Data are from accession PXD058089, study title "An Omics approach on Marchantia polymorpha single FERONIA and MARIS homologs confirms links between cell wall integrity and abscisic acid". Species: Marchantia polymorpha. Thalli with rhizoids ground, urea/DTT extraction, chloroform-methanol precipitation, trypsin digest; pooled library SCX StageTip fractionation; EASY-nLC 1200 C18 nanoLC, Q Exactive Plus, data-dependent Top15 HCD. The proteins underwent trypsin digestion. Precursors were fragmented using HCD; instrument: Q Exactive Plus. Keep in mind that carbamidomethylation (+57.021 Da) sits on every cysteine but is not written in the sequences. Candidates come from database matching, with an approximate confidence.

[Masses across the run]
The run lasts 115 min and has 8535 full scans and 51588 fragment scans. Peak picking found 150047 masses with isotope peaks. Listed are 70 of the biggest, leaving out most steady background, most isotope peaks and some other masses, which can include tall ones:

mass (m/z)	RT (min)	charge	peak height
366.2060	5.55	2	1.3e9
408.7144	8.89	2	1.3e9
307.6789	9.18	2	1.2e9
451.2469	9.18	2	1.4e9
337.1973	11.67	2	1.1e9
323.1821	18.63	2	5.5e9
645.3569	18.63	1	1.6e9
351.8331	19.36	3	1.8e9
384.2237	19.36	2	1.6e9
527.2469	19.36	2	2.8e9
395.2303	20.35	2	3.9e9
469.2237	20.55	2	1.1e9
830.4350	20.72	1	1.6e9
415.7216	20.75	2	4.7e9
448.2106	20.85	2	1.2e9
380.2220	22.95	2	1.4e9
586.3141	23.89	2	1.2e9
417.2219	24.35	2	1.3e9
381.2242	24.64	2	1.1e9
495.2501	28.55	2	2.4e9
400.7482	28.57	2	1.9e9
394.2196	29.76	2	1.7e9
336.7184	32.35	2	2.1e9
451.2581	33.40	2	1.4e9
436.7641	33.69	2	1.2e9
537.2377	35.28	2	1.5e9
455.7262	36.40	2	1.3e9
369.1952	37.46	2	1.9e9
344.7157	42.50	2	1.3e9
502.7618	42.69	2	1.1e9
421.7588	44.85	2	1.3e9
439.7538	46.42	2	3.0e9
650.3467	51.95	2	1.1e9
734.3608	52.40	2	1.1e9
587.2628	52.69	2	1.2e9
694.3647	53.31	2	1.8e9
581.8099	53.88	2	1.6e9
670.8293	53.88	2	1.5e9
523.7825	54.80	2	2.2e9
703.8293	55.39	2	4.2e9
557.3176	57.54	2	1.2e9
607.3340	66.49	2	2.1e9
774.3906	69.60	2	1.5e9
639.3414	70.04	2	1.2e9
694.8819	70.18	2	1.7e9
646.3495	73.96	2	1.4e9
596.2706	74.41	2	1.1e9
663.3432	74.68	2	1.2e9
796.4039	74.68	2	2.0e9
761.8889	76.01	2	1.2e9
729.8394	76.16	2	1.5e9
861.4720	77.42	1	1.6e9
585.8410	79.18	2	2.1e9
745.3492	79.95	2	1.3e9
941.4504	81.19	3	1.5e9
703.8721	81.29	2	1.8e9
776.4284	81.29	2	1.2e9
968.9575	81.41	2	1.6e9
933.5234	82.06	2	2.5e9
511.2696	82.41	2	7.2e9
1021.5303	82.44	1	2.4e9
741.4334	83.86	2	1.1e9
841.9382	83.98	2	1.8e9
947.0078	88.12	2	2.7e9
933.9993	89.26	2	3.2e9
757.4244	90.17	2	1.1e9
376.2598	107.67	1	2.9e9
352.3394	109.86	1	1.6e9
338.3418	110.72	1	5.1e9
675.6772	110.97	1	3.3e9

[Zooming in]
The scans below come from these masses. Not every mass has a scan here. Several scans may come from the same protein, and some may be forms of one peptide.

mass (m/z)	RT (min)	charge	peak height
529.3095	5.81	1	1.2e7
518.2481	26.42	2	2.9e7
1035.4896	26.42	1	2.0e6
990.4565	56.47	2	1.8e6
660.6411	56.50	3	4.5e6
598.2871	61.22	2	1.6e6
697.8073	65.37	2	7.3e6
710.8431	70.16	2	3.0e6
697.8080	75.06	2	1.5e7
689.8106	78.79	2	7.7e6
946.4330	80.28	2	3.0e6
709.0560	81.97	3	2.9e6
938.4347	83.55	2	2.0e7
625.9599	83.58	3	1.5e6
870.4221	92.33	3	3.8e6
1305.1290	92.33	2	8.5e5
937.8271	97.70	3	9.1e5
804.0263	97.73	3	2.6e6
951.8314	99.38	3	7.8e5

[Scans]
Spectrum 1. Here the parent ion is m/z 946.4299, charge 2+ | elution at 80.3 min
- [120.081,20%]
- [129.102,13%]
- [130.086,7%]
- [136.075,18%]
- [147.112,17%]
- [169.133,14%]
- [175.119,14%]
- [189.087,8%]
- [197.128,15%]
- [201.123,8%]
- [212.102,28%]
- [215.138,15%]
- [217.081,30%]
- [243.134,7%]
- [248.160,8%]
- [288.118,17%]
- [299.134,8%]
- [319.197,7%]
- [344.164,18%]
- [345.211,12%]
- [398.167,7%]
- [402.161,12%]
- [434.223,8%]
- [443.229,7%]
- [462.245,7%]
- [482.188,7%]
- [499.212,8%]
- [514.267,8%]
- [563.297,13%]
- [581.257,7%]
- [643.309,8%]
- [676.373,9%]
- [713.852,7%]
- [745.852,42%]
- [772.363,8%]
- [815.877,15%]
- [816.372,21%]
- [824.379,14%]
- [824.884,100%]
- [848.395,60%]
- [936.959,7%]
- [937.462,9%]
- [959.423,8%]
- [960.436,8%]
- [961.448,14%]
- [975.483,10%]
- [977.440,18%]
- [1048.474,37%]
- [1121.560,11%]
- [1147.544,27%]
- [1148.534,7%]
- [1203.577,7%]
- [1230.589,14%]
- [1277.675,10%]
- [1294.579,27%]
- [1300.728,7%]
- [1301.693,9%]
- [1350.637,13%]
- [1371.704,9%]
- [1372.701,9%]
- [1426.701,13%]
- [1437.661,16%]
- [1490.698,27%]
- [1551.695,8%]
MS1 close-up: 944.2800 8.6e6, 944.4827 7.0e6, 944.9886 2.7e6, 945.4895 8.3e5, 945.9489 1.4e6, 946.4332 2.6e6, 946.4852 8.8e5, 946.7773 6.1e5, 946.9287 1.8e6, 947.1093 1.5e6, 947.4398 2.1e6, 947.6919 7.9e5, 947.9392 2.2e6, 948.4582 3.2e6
Proposed sequence: SEANPVM(+15.99)VAEPWMDATK
Reliability: 99%
Alternatives: none in contention
Source protein: Beta-fructofuranosidase (AXG93_411s1070, A0A176VH93)
Fragment ions:
* 848.395 = y(7)
* 745.852 = y(13)^2
* 1048.474 = y(9)
* 217.081 = b(2)
* 1147.544 = y(10)
* 1294.579 = y(11)
* 1490.698 = y(13)
* 977.440 = y(8)
* 344.164 = int PVM(+15.99)
* 288.118 = b(3)
* 147.112 = y(1)
* 129.102 = y(1)-18
* 1426.701 = y(13)-64
* 402.161 = b(4)
* 499.212 = b(5)
* 514.267 = int PVM(+15.99)VA
* 434.223 = y(4)
* 248.160 = y(2)
* 959.423 = y(8)-18
* 643.309 = int PVM(+15.99)VAE
* 189.087 = a(2)
* 130.086 = y(1)-17
* 443.229 = int PVM(+15.99)V
* 713.852 = y(13)-64^2
* 319.197 = y(3)
* 482.188 = b(5)-17
* 581.257 = b(6)-17

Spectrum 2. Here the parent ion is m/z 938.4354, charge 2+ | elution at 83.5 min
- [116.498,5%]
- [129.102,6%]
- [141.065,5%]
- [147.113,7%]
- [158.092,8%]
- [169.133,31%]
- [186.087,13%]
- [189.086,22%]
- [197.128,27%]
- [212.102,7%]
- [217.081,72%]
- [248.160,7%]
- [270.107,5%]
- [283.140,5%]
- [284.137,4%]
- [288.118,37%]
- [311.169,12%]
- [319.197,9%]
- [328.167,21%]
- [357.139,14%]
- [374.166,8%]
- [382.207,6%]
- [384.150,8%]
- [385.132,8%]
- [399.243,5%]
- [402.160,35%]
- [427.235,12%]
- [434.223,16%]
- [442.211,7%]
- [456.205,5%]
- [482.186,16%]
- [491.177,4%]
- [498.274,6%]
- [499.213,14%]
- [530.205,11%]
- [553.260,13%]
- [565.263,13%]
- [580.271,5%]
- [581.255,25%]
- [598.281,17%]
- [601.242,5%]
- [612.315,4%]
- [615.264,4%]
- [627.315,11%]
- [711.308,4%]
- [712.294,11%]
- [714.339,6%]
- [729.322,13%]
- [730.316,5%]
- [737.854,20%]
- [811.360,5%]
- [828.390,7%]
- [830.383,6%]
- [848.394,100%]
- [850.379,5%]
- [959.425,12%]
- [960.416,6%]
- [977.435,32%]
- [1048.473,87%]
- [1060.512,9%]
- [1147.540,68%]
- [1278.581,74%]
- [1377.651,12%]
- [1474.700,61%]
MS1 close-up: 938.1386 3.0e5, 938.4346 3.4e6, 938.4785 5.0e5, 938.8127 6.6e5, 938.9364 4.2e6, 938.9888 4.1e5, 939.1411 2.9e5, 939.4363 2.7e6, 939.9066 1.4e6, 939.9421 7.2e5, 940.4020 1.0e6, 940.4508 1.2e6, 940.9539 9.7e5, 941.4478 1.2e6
Compared with scan 1, the neutral mass is about 15.99 Da lighter. Recurring here: that scan's y(1), y(2), y(3), y(4), y(7), y(8), y(9) and y(10). Moved by the same mass, divided by the ion's charge: that scan's y(11) to 1278.581, y(13) to 1474.700, y(13)^2 to 737.854.
Proposed sequence: SEANPVMVAEPWMDATK
Reliability: 99%
Alternatives: none in contention
Source protein: Beta-fructofuranosidase (AXG93_411s1070, A0A176VH93)
Fragment ions:
* 848.394 = y(7)
* 1048.473 = y(9)
* 1278.581 = y(11)
* 217.081 = b(2)
* 1147.540 = y(10)
* 1474.700 = y(13)
* 288.118 = b(3)
* 402.160 = b(4)
* 977.435 = y(8)
* 169.133 = int PV-28
* 197.128 = int PV
* 581.255 = b(6)-17
* 189.086 = a(2)
* 328.167 = int PVM
* 737.854 = y(13)^2
* 598.281 = b(6)
* 482.186 = b(5)-17
* 434.223 = y(4)
* 499.213 = b(5)
* 729.322 = b(7)
* 186.087 = int AN
* 565.263 = y(5)
* 1377.651 = y(12)
* 959.425 = y(8)-18
* 311.169 = int NPV
* 427.235 = int PVMV
* 627.315 = int PVMVAE
* 530.205 = int PWMD
* 712.294 = b(7)-17
* 319.197 = y(3)
* 374.166 = a(4)
* 385.132 = b(4)-17
* 384.150 = b(4)-18
* 158.092 = int AN-28
* 248.160 = y(2)
* 828.390 = b(8)
* 147.113 = y(1)
* 442.211 = int NPVM
* 212.102 = int NP
* 382.207 = int ANPV
* 498.274 = int PVMVA
* 960.416 = y(8)-17
* 129.102 = y(1)-18
* 811.360 = b(8)-17
* 580.271 = b(6)-18
* 283.140 = int ANP
* 601.242 = int PWMDA
* 270.107 = b(3)-18
* 284.137 = int PW
* 711.308 = b(7)-18

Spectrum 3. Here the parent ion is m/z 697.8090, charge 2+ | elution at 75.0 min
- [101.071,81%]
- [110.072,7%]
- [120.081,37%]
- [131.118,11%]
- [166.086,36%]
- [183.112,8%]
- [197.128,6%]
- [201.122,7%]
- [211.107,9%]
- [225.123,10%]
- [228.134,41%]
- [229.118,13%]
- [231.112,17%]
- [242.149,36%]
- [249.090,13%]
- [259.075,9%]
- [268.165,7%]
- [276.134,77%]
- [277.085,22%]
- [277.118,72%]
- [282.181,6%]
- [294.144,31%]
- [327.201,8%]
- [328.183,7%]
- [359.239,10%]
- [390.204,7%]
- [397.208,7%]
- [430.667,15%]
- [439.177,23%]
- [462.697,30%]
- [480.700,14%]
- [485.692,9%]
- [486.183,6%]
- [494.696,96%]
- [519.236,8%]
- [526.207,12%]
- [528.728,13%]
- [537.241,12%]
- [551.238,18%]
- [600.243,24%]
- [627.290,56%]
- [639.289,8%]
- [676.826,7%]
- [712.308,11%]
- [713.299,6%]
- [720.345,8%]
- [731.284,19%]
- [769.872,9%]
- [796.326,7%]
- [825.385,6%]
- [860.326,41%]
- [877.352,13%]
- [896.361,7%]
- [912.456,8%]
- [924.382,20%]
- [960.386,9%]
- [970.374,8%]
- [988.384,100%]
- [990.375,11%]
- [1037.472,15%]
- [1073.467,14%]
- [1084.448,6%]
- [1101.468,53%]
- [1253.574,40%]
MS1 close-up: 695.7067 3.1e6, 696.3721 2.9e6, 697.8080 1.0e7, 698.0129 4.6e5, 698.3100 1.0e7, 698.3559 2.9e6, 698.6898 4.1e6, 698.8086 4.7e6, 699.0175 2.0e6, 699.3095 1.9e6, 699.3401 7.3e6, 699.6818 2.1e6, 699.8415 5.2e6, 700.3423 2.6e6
Proposed sequence: M(+15.99)ESVHMEQLQF
Reliability: 99%
Alternatives: none in contention
Source protein: Beta-fructofuranosidase (AXG93_411s1070, A0A176VH93)
Fragment ions:
* 988.384 = b(8)
* 494.696 = b(8)^2
* 101.071 = imm. Q
* 276.134 = y(2)-18
* 277.118 = y(2)-17
* 1101.468 = b(9)
* 860.326 = b(7)
* 120.081 = imm. F
* 242.149 = int QL
* 166.086 = y(1)
* 294.144 = y(2)
* 600.243 = b(5)
* 277.085 = b(2)
* 924.382 = b(8)-64
* 731.284 = b(6)
* 551.238 = b(9)^2
* 430.667 = b(7)^2
* 1037.472 = b(9)-64
* 1073.467 = a(9)
* 249.090 = a(2)
* 526.207 = int HMEQ
* 259.075 = b(2)-18
* 960.386 = a(8)
* 485.692 = b(8)-18^2
* 970.374 = b(8)-18
* 796.326 = b(7)-64
* 110.072 = imm. H
* 390.204 = y(3)-17
* 486.183 = b(8)-17^2
* 1084.448 = b(9)-17

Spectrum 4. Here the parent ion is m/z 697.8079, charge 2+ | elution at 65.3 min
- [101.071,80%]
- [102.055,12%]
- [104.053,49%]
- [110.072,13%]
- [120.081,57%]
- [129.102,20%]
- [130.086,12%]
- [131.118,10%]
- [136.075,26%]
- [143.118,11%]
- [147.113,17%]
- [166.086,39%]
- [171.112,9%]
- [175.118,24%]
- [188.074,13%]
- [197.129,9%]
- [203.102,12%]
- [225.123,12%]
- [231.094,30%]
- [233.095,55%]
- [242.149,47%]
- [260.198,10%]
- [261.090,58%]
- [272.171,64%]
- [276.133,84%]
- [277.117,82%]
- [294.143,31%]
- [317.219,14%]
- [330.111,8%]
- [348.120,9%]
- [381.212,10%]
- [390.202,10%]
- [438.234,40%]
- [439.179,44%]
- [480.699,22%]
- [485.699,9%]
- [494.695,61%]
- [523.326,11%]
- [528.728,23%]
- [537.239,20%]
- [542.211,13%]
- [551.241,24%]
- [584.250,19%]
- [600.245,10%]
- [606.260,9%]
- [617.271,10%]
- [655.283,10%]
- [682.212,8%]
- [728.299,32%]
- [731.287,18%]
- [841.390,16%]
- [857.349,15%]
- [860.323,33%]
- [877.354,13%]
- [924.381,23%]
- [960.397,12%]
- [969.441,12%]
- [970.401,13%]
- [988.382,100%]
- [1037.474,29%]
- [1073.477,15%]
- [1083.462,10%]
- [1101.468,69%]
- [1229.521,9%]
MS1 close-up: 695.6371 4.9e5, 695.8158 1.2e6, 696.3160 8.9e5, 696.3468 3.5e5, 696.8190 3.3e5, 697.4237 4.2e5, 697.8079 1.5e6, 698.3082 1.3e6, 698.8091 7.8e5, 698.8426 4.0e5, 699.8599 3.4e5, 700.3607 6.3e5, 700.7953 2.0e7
Same precursor as scan 3, but 10 min earlier. A modification may sit on another residue here, which would move the fragments between the two sites. Recurring here: that scan's b(6), b(7), b(8), b(8)^2, b(9), b(9)^2, y(1) and y(2).
Proposed sequence: MESVHM(+15.99)EQLQF
Reliability: 99%
Alternatives: none in contention
Source protein: Beta-fructofuranosidase (AXG93_411s1070, A0A176VH93)
Fragment ions:
* 988.382 = b(8)
* 276.133 = y(2)-18
* 277.117 = y(2)-17
* 101.071 = imm. Q
* 1101.468 = b(9)
* 494.695 = b(8)^2
* 261.090 = b(2)
* 120.081 = imm. F
* 233.095 = a(2)
* 104.053 = imm. M
* 242.149 = int QL
* 166.086 = y(1)
* 860.323 = b(7)
* 294.143 = y(2)
* 1037.474 = b(9)-64
* 551.241 = b(9)^2
* 924.381 = b(8)-64
* 584.250 = b(5)
* 731.287 = b(6)
* 1073.477 = a(9)
* 110.072 = imm. H
* 102.055 = imm. E
* 1083.462 = b(9)-18
* 390.202 = y(3)-17
* 348.120 = b(3)
* 1229.521 = b(10)
* 606.260 = b(10)-18^2
* 330.111 = b(3)-18

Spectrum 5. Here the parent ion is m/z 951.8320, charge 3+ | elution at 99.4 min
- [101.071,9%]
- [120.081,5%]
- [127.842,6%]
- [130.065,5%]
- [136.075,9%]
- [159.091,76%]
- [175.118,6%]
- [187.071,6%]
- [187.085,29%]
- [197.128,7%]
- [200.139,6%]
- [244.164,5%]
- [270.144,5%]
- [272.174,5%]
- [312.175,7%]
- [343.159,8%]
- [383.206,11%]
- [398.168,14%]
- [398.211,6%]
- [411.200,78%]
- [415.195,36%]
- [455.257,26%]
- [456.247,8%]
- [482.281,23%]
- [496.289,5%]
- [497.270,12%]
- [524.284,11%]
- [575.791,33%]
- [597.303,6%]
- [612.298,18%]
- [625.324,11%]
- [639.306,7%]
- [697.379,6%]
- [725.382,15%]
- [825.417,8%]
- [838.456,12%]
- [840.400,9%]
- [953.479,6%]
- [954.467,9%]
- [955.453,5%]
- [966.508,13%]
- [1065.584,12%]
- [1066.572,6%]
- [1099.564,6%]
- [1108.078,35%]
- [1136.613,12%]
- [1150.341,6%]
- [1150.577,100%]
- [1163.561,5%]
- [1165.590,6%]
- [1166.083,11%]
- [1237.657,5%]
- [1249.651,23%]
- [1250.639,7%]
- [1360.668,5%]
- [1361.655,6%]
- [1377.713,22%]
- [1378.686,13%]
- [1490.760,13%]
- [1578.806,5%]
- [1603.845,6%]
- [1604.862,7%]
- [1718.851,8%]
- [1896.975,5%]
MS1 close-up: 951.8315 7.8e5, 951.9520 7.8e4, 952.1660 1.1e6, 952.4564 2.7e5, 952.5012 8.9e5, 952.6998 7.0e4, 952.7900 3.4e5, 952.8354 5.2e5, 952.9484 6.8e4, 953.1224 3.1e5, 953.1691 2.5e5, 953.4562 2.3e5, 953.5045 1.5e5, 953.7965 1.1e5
Proposed sequence: (-17.03)-QIWLDPATQVDLIQVPVEEVDGLHR
Reliability: 99%
Alternatives: none in contention
Source protein: Beta-fructofuranosidase (AXG93_411s1070, A0A176VH93)
Fragment ions:
* 1150.577 = y(10)
* 411.200 = b(3)
* 159.091 = imm. W
* 415.195 = int WLD
* 1108.078 = y(20)^2
* 575.791 = y(10)^2
* 482.281 = y(4)
* 1249.651 = y(11)
* 1377.713 = y(12)
* 612.298 = int PATQVD
* 1490.760 = y(13)
* 497.270 = int PATQV
* 383.206 = a(3)
* 1166.083 = y(21)^2 13C
* 524.284 = b(4)
* 625.324 = y(11)^2
* 954.467 = y(8)
* 101.071 = imm. Q
* 343.159 = int QVD
* 825.417 = y(7)
* 312.175 = y(2)
* 1604.862 = y(14) 13C
* 197.128 = a(2)
* 639.306 = b(5)
* 1099.564 = y(20)-17^2
* 597.303 = y(5)
* 1603.845 = y(14)
* 175.118 = y(1)
* 1165.590 = y(21)^2
* 496.289 = a(4)
* 270.144 = int PAT
* 1360.668 = y(12)-17

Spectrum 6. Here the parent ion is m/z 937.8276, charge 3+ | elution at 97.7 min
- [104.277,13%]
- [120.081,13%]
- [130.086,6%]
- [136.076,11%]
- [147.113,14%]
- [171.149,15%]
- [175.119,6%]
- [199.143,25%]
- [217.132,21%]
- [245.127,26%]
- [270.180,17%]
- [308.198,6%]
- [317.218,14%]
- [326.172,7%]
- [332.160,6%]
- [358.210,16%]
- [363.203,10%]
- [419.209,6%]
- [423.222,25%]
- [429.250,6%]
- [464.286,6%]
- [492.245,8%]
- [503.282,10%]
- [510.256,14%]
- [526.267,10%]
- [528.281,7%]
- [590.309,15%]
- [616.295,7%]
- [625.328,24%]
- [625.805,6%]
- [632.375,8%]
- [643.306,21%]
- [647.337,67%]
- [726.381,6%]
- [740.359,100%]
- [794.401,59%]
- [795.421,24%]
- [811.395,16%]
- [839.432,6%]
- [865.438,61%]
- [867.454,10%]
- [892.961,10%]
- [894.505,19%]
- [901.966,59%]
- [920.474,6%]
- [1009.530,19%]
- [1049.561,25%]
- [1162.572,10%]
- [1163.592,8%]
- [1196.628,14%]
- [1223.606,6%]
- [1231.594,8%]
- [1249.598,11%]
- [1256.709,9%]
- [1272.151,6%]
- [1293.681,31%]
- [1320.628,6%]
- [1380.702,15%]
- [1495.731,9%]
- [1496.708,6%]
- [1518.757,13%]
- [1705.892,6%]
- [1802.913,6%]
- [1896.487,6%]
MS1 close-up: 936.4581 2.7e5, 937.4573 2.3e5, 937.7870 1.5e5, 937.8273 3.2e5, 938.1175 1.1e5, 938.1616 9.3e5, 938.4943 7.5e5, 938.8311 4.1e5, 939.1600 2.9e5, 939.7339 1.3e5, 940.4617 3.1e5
Proposed sequence: VVAPPPAYVDPPLDSPFLAAFGSGEGLK
Reliability: 99%
Alternatives: none in contention
Source protein: RAP domain-containing protein (AXG93_2415s1150, A0A176VXB7)
Fragment ions:
* 647.337 = y(7)
* 865.438 = y(9)
* 794.401 = y(8)
* 901.966 = y(18)^2
* 1293.681 = y(13)
* 245.127 = int PF
* 199.143 = b(2)
* 423.222 = int DPPL
* 1049.561 = y(11)
* 625.328 = int PPPAYV
* 217.132 = int PF-28
* 643.306 = int PPAYVD
* 894.505 = b(9)
* 1009.530 = b(10)
* 270.180 = b(3)
* 358.210 = int PFL
* 171.149 = a(2)
* 590.309 = y(6)
* 1380.702 = y(14)
* 317.218 = y(3)
* 147.113 = y(1)
* 510.256 = int PPLDS
* 1196.628 = y(12)
* 120.081 = imm. F
* 136.076 = imm. Y
* 892.961 = y(18)-18^2
* 363.203 = int APPP
* 503.282 = y(5)
* 526.267 = int PPPAY
* 1495.731 = y(15)
* 632.375 = b(7)
* 326.172 = int PLD
* 528.281 = int PPAYV
* 429.250 = int PFLA
* 130.086 = y(1)-17
* 332.160 = int PAY
* 464.286 = b(5)
* 1802.913 = y(18)
* 308.198 = int PPL

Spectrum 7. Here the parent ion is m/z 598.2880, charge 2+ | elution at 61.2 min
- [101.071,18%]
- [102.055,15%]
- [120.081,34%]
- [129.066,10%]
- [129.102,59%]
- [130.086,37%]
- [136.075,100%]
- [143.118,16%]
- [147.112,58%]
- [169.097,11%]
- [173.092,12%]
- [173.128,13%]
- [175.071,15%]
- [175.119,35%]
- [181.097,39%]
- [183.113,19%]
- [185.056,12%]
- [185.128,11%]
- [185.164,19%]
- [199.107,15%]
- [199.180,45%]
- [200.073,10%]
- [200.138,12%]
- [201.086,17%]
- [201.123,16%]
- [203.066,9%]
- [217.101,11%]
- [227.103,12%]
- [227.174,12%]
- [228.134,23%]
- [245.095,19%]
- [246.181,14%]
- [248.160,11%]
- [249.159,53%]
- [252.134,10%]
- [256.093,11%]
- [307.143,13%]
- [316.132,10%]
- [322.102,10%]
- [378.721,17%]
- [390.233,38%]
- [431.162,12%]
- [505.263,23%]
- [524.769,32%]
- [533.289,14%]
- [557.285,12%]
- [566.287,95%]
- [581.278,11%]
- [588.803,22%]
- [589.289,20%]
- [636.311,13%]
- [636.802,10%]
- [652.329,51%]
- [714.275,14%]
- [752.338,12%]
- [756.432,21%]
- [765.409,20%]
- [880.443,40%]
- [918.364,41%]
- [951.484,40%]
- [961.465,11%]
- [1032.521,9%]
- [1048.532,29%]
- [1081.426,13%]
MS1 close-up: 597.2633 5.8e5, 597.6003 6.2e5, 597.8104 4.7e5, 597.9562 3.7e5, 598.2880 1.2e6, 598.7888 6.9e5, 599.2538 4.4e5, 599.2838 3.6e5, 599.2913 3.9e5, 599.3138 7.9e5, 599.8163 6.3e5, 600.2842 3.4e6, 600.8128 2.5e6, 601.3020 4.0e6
Proposed sequence: M(+15.99)PADLFDGSVK
Reliability: 99%
Alternatives: none in contention
Source protein: F-box domain-containing protein (Mp_4g22620, A0AAF6BCP8)
Fragment ions:
* 566.287 = precursor-64^2
* 129.102 = y(1)-18
* 147.112 = y(1)
* 652.329 = y(6)
* 880.443 = y(8)
* 951.484 = y(9)
* 181.097 = b(2)-64
* 390.233 = y(4)
* 130.086 = y(1)-17
* 120.081 = imm. F
* 524.769 = y(10)^2
* 1048.532 = y(10)
* 505.263 = y(5)
* 765.409 = y(7)
* 589.289 = precursor-18^2
* 245.095 = b(2)
* 246.181 = y(2)
* 431.162 = b(4)
* 217.101 = a(2)
* 252.134 = b(3)-64
* 316.132 = b(3)

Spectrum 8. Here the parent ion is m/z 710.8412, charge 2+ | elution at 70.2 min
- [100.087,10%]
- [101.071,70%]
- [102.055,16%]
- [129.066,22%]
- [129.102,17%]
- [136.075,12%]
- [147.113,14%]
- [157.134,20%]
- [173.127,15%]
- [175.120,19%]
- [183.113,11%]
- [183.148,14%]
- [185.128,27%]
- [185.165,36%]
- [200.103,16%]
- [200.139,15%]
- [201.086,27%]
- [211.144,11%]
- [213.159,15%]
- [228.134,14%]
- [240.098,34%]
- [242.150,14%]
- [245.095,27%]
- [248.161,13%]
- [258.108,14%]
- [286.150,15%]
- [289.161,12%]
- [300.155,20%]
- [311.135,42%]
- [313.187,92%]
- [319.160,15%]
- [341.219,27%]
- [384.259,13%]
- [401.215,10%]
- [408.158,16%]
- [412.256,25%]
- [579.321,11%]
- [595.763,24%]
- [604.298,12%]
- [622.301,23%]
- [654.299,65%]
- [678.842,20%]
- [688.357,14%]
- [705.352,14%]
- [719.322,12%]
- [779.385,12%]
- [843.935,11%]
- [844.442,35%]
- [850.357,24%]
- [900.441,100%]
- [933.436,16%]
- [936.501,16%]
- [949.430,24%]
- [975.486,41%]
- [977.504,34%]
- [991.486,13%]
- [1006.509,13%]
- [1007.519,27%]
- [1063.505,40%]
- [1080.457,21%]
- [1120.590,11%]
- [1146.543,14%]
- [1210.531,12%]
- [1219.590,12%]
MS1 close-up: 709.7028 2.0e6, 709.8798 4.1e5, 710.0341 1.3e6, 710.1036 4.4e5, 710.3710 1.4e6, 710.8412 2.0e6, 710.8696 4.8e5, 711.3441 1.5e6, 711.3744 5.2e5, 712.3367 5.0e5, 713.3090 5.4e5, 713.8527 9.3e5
Proposed sequence: VIQMVMDDAVDGK
Reliability: 99%
Alternatives: none in contention
Source protein: F-box domain-containing protein (Mp_4g22620, A0AAF6BCP8)
Fragment ions:
* 101.071 = imm. Q
* 185.165 = a(2)
* 341.219 = b(3)
* 595.763 = y(11)-18^2
* 949.430 = y(9)
* 850.357 = y(8)
* 1080.457 = y(10)
* 129.102 = y(1)-18
* 213.159 = b(2)
* 319.160 = y(3)
* 147.113 = y(1)
* 604.298 = y(6)
* 719.322 = y(7)

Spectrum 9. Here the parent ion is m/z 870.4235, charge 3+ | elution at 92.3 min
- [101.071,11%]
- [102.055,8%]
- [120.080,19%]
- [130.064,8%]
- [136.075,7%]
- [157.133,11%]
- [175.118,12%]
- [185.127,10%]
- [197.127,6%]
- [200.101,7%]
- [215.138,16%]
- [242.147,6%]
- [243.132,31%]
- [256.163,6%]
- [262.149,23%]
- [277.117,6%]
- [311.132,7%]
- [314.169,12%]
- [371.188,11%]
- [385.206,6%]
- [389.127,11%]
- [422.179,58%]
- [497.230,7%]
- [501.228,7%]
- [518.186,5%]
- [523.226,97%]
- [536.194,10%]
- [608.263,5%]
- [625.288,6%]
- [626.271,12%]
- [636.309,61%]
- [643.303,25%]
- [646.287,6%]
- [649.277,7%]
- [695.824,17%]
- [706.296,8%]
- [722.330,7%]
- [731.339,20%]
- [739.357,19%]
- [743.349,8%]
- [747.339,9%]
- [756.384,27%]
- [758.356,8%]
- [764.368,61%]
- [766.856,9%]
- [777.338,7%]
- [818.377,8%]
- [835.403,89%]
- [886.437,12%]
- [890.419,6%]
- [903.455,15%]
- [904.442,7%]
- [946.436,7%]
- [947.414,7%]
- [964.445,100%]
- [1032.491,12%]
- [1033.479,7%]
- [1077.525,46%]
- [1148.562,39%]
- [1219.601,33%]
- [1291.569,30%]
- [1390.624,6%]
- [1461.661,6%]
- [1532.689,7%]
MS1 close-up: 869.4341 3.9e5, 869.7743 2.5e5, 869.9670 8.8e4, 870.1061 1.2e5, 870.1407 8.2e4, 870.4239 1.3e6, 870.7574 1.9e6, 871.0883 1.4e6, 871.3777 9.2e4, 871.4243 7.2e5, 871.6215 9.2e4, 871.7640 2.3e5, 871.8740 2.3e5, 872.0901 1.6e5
Proposed sequence: LEQSNALFEGSDVAALEAQLTCSR
Reliability: 99%
Alternatives: none in contention
Source protein: Beta-fructofuranosidase (AXG93_411s1070, A0A176VH93)
Fragment ions:
* 964.445 = y(8)
* 523.226 = y(4)
* 835.403 = y(7)
* 764.368 = y(6)
* 636.309 = y(5)
* 422.179 = y(3)
* 1077.525 = y(9)
* 1148.562 = y(10)
* 1219.601 = y(11)
* 243.132 = b(2)
* 1291.569 = b(12)
* 756.384 = b(7)
* 643.303 = b(6)
* 262.149 = y(2)
* 739.357 = b(7)-17
* 120.080 = imm. F
* 215.138 = a(2)
* 903.455 = b(8)
* 314.169 = int ALE
* 626.271 = b(6)-17
* 175.118 = y(1)
* 1032.491 = b(9)
* 389.127 = int EGSD
* 101.071 = imm. Q
* 371.188 = b(3)
* 157.133 = int AL-28
* 185.127 = int AL
* 747.339 = y(6)-17
* 818.377 = y(7)-17
* 102.055 = imm. E
* 200.101 = int AQ
* 946.436 = y(8)-18
* 947.414 = y(8)-17
* 277.117 = int FE
* 625.288 = b(6)-18
* 385.206 = int AALE
* 242.147 = int QL
* 256.163 = int AAL
* 1461.661 = b(14)

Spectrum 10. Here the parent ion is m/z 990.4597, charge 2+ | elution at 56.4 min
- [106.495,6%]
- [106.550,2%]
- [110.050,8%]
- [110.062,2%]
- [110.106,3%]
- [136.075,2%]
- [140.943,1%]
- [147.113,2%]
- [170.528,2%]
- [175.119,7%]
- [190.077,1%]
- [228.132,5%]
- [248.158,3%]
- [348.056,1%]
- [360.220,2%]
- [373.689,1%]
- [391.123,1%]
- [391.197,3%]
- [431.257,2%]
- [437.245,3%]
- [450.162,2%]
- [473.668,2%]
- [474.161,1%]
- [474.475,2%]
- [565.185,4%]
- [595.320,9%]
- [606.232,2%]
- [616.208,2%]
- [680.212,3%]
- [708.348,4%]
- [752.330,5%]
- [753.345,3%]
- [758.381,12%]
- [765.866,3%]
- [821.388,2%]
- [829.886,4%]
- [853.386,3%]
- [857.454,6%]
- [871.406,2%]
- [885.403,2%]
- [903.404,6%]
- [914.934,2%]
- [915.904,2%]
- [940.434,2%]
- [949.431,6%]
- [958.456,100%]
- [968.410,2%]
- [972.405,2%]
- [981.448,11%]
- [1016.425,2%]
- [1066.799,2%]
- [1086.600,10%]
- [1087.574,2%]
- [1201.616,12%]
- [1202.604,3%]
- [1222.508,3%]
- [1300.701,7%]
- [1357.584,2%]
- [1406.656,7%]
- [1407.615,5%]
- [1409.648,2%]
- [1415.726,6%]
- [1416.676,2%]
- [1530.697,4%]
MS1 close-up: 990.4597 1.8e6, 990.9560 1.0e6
Proposed sequence: SSM(+15.99)QDDVDKTVYGTYVR
Reliability: 90%
Alternatives: none in contention
Source protein: Beta-fructofuranosidase (AXG93_411s1070, A0A176VH93)
Fragment ions:
* 958.456 = precursor-64^2
* 1201.616 = y(10)
* 758.381 = y(6)
* 981.448 = precursor-18^2
* 1086.600 = y(9)
* 595.320 = y(5)
* 175.119 = y(1)
* 1300.701 = y(11)
* 857.454 = y(7)
* 1415.726 = y(12)
* 903.404 = b(16)^2
* 565.185 = b(5)
* 708.348 = y(12)^2
* 680.212 = b(6)
* 1222.508 = b(11)
* 765.866 = y(13)^2
* 437.245 = y(3)
* 450.162 = b(4)
* 136.075 = imm. Y
* 821.388 = y(14)-17^2

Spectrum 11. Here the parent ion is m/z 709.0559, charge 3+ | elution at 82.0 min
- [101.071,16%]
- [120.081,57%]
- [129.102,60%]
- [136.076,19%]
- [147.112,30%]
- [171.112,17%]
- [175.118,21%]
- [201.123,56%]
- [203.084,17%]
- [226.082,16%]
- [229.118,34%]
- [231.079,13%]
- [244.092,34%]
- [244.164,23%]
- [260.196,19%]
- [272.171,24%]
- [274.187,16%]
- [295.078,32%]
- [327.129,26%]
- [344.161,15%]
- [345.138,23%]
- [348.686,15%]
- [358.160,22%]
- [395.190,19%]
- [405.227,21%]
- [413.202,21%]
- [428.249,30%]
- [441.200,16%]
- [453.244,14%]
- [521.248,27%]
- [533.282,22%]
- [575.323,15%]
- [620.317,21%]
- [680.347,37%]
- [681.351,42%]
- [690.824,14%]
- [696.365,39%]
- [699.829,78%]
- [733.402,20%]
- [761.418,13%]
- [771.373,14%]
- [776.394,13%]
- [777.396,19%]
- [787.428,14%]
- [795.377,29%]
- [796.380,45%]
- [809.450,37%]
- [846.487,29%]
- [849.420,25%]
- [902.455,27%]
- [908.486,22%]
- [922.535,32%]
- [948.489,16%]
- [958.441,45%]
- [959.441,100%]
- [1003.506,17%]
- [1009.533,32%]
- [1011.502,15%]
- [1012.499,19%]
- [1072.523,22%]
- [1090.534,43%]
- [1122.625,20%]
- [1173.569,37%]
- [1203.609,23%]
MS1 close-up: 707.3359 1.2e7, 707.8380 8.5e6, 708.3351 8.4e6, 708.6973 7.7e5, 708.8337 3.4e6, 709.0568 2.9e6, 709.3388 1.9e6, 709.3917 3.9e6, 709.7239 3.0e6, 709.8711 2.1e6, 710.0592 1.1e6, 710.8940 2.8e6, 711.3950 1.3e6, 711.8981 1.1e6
Proposed sequence: DLKPQNLLLSTDDQNAVLK
Reliability: 99%
Alternatives: none in contention
Source protein: Protein kinase domain-containing protein (AXG93_3810s1280, A0A176VDK8)
Fragment ions:
* 129.102 = y(1)-18
* 201.123 = a(2)
* 1090.534 = y(10)
* 696.365 = b(6)
* 809.450 = b(7)
* 229.118 = b(2)
* 922.535 = b(8)
* 147.112 = y(1)
* 902.455 = y(8)
* 1203.609 = y(11)
* 1072.523 = y(10)-18
* 405.227 = b(7)^2
* 260.196 = y(2)
* 1003.506 = y(9)
* 101.071 = imm. Q
* 348.686 = b(6)^2
* 787.428 = y(7)
* 453.244 = int PQNL

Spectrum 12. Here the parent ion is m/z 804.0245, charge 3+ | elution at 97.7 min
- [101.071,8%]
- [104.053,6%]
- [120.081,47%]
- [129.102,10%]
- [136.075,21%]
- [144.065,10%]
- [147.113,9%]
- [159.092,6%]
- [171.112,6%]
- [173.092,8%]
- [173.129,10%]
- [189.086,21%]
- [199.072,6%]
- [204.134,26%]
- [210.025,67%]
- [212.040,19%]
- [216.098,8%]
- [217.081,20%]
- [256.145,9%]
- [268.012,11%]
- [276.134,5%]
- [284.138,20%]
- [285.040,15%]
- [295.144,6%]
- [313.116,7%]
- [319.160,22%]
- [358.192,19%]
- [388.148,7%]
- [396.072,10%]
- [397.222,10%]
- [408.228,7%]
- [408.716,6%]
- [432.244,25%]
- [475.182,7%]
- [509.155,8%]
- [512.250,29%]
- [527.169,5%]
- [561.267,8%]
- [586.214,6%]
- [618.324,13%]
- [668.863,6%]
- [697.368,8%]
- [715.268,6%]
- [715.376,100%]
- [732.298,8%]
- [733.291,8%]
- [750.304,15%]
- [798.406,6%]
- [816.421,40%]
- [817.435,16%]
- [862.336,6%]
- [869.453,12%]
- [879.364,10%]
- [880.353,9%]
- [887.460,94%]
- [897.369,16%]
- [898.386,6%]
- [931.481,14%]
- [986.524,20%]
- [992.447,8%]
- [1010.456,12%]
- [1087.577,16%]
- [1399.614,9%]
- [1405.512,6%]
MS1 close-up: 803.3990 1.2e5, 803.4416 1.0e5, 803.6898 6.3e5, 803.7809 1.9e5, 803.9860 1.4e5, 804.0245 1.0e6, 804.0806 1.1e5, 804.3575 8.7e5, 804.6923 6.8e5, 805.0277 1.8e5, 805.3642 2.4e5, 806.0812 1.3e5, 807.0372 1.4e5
Proposed sequence: no reliable match

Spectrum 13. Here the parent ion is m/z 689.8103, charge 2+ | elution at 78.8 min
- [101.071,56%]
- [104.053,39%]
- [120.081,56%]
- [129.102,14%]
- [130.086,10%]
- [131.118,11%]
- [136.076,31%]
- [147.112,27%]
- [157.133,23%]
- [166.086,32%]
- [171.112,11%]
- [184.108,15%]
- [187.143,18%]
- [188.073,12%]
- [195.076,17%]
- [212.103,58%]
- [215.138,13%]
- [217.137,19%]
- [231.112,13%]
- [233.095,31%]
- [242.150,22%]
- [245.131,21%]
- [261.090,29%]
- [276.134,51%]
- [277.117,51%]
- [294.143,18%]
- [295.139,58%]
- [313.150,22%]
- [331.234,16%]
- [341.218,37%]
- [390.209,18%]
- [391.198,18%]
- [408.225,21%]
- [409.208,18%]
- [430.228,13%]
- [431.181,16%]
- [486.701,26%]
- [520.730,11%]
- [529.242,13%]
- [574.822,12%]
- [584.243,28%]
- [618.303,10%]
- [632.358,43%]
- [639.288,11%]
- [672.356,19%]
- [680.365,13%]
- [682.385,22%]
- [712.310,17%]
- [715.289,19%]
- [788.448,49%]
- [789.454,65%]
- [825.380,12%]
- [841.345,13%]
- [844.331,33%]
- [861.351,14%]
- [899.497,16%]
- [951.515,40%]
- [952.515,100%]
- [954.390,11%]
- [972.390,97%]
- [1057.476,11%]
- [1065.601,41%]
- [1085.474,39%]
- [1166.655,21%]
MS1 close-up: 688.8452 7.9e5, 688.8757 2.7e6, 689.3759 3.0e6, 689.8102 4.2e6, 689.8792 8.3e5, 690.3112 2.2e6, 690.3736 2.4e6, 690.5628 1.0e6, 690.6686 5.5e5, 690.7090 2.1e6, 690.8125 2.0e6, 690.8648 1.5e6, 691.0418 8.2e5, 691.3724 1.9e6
Compared with scan 4, the neutral mass is about 16.00 Da lighter. The peaks in common include scan 4's b(2), b(5), y(1) and y(2). Moved by the same mass, divided by the ion's charge: that scan's b(6) to 715.289, b(7) to 844.331, b(8) to 972.390, b(8)^2 to 486.701, b(9) to 1085.474.
Proposed sequence: MESVHMEQLQF
Reliability: 99%
Alternatives: none in contention
Source protein: Beta-fructofuranosidase (AXG93_411s1070, A0A176VH93)
Fragment ions:
* 972.390 = b(8)
* 101.071 = imm. Q
* 120.081 = imm. F
* 276.134 = y(2)-18
* 277.117 = y(2)-17
* 104.053 = imm. M
* 1085.474 = b(9)
* 844.331 = b(7)
* 166.086 = y(1)
* 233.095 = a(2)
* 261.090 = b(2)
* 584.243 = b(5)
* 486.701 = b(8)^2
* 715.289 = b(6)
* 294.143 = y(2)
* 1057.476 = a(9)
Probably mixed in: NPTLYGVSVDALK [z=2] - y(1) 147.112, b(2) 212.103, b(3) 313.150, y(3) 331.234, y(6) 632.358, y(8) 788.448, y(9) 951.515

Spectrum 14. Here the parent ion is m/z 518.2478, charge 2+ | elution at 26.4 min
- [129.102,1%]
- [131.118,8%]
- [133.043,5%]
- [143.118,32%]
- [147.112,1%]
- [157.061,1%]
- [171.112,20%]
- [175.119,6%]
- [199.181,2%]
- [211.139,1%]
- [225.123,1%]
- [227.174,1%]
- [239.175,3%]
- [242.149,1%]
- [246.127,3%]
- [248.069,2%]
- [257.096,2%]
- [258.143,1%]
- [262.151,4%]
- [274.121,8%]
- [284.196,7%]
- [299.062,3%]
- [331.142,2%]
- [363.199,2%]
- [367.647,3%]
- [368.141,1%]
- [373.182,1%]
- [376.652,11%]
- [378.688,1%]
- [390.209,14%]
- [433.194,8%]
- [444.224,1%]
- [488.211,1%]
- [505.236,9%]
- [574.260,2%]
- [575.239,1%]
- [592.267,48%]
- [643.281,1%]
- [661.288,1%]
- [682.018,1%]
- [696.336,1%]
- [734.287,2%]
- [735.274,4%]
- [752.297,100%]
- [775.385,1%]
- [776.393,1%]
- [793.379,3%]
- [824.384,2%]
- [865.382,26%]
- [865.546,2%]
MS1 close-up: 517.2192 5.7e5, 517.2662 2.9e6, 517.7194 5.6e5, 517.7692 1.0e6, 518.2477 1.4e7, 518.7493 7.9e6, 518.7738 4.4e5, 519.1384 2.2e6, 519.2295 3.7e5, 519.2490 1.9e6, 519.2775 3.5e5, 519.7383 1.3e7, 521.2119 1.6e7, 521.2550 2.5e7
Proposed sequence: GLICSDQSR
Reliability: 99%
Alternatives: none in contention
Source protein: Beta-fructofuranosidase (AXG93_411s1070, A0A176VH93)
Fragment ions:
* 752.297 = y(6)
* 592.267 = y(5)
* 143.118 = a(2)
* 865.382 = y(7)
* 171.112 = b(2)
* 390.209 = y(3)
* 376.652 = y(6)^2
* 505.236 = y(4)
* 274.121 = int IC
* 433.194 = y(7)^2
* 284.196 = b(3)
* 175.119 = y(1)
* 133.043 = imm. C(cam)
* 262.151 = y(2)
* 735.274 = y(6)-17
* 246.127 = int IC-28
* 367.647 = y(6)-18^2
* 734.287 = y(6)-18
* 199.181 = int LI-28
* 574.260 = y(5)-18
* 248.069 = int CS
* 368.141 = y(6)-17^2
* 444.224 = b(4)
* 227.174 = int LI
* 488.211 = y(4)-17
* 575.239 = y(5)-17
* 373.182 = y(3)-17

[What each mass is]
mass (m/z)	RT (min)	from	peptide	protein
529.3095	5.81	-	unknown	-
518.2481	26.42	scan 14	GLICSDQSR	Beta-fructofuranosidase (A0A176VH93)
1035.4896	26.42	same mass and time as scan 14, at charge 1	GLICSDQSR	Beta-fructofuranosidase (A0A176VH93)
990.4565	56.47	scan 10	SSM(+15.99)QDDVDKTVYGTYVR	Beta-fructofuranosidase (A0A176VH93)
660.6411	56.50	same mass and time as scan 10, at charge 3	SSM(+15.99)QDDVDKTVYGTYVR	Beta-fructofuranosidase (A0A176VH93)
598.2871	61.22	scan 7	M(+15.99)PADLFDGSVK	F-box domain-containing protein (A0AAF6BCP8)
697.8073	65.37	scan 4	MESVHM(+15.99)EQLQF	Beta-fructofuranosidase (A0A176VH93)
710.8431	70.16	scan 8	VIQMVMDDAVDGK	F-box domain-containing protein (A0AAF6BCP8)
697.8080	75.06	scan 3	M(+15.99)ESVHMEQLQF	Beta-fructofuranosidase (A0A176VH93)
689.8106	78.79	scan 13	MESVHMEQLQF	Beta-fructofuranosidase (A0A176VH93)
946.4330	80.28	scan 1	SEANPVM(+15.99)VAEPWMDATK	Beta-fructofuranosidase (A0A176VH93)
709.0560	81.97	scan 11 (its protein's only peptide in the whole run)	DLKPQNLLLSTDDQNAVLK	Protein kinase domain-containing protein (A0A176VDK8) (rests on one peptide)
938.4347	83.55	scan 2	SEANPVMVAEPWMDATK	Beta-fructofuranosidase (A0A176VH93)
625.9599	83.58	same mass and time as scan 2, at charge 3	SEANPVMVAEPWMDATK	Beta-fructofuranosidase (A0A176VH93)
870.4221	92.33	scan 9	LEQSNALFEGSDVAALEAQLTCSR	Beta-fructofuranosidase (A0A176VH93)
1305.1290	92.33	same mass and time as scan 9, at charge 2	LEQSNALFEGSDVAALEAQLTCSR	Beta-fructofuranosidase (A0A176VH93)
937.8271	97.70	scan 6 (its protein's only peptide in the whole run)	VVAPPPAYVDPPLDSPFLAAFGSGEGLK	RAP domain-containing protein (A0A176VXB7) (rests on one peptide)
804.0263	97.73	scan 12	unknown	-
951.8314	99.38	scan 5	(-17.03)-QIWLDPATQVDLIQVPVEEVDGLHR	Beta-fructofuranosidase (A0A176VH93)

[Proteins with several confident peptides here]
- Scans 1, 2, 3, 4, 5, 9, 10, 13 and 14: 6 peptides of Beta-fructofuranosidase (AXG93_411s1070, A0A176VH93). These scans cover residues 287-303, 477-501, 538-561, 603-628 and 694-704 of its 704 residues.
- Scans 7 and 8: 2 peptides of F-box domain-containing protein (Mp_4g22620, A0AAF6BCP8). These scans cover residues 163-175 and 377-387 of its 456 residues.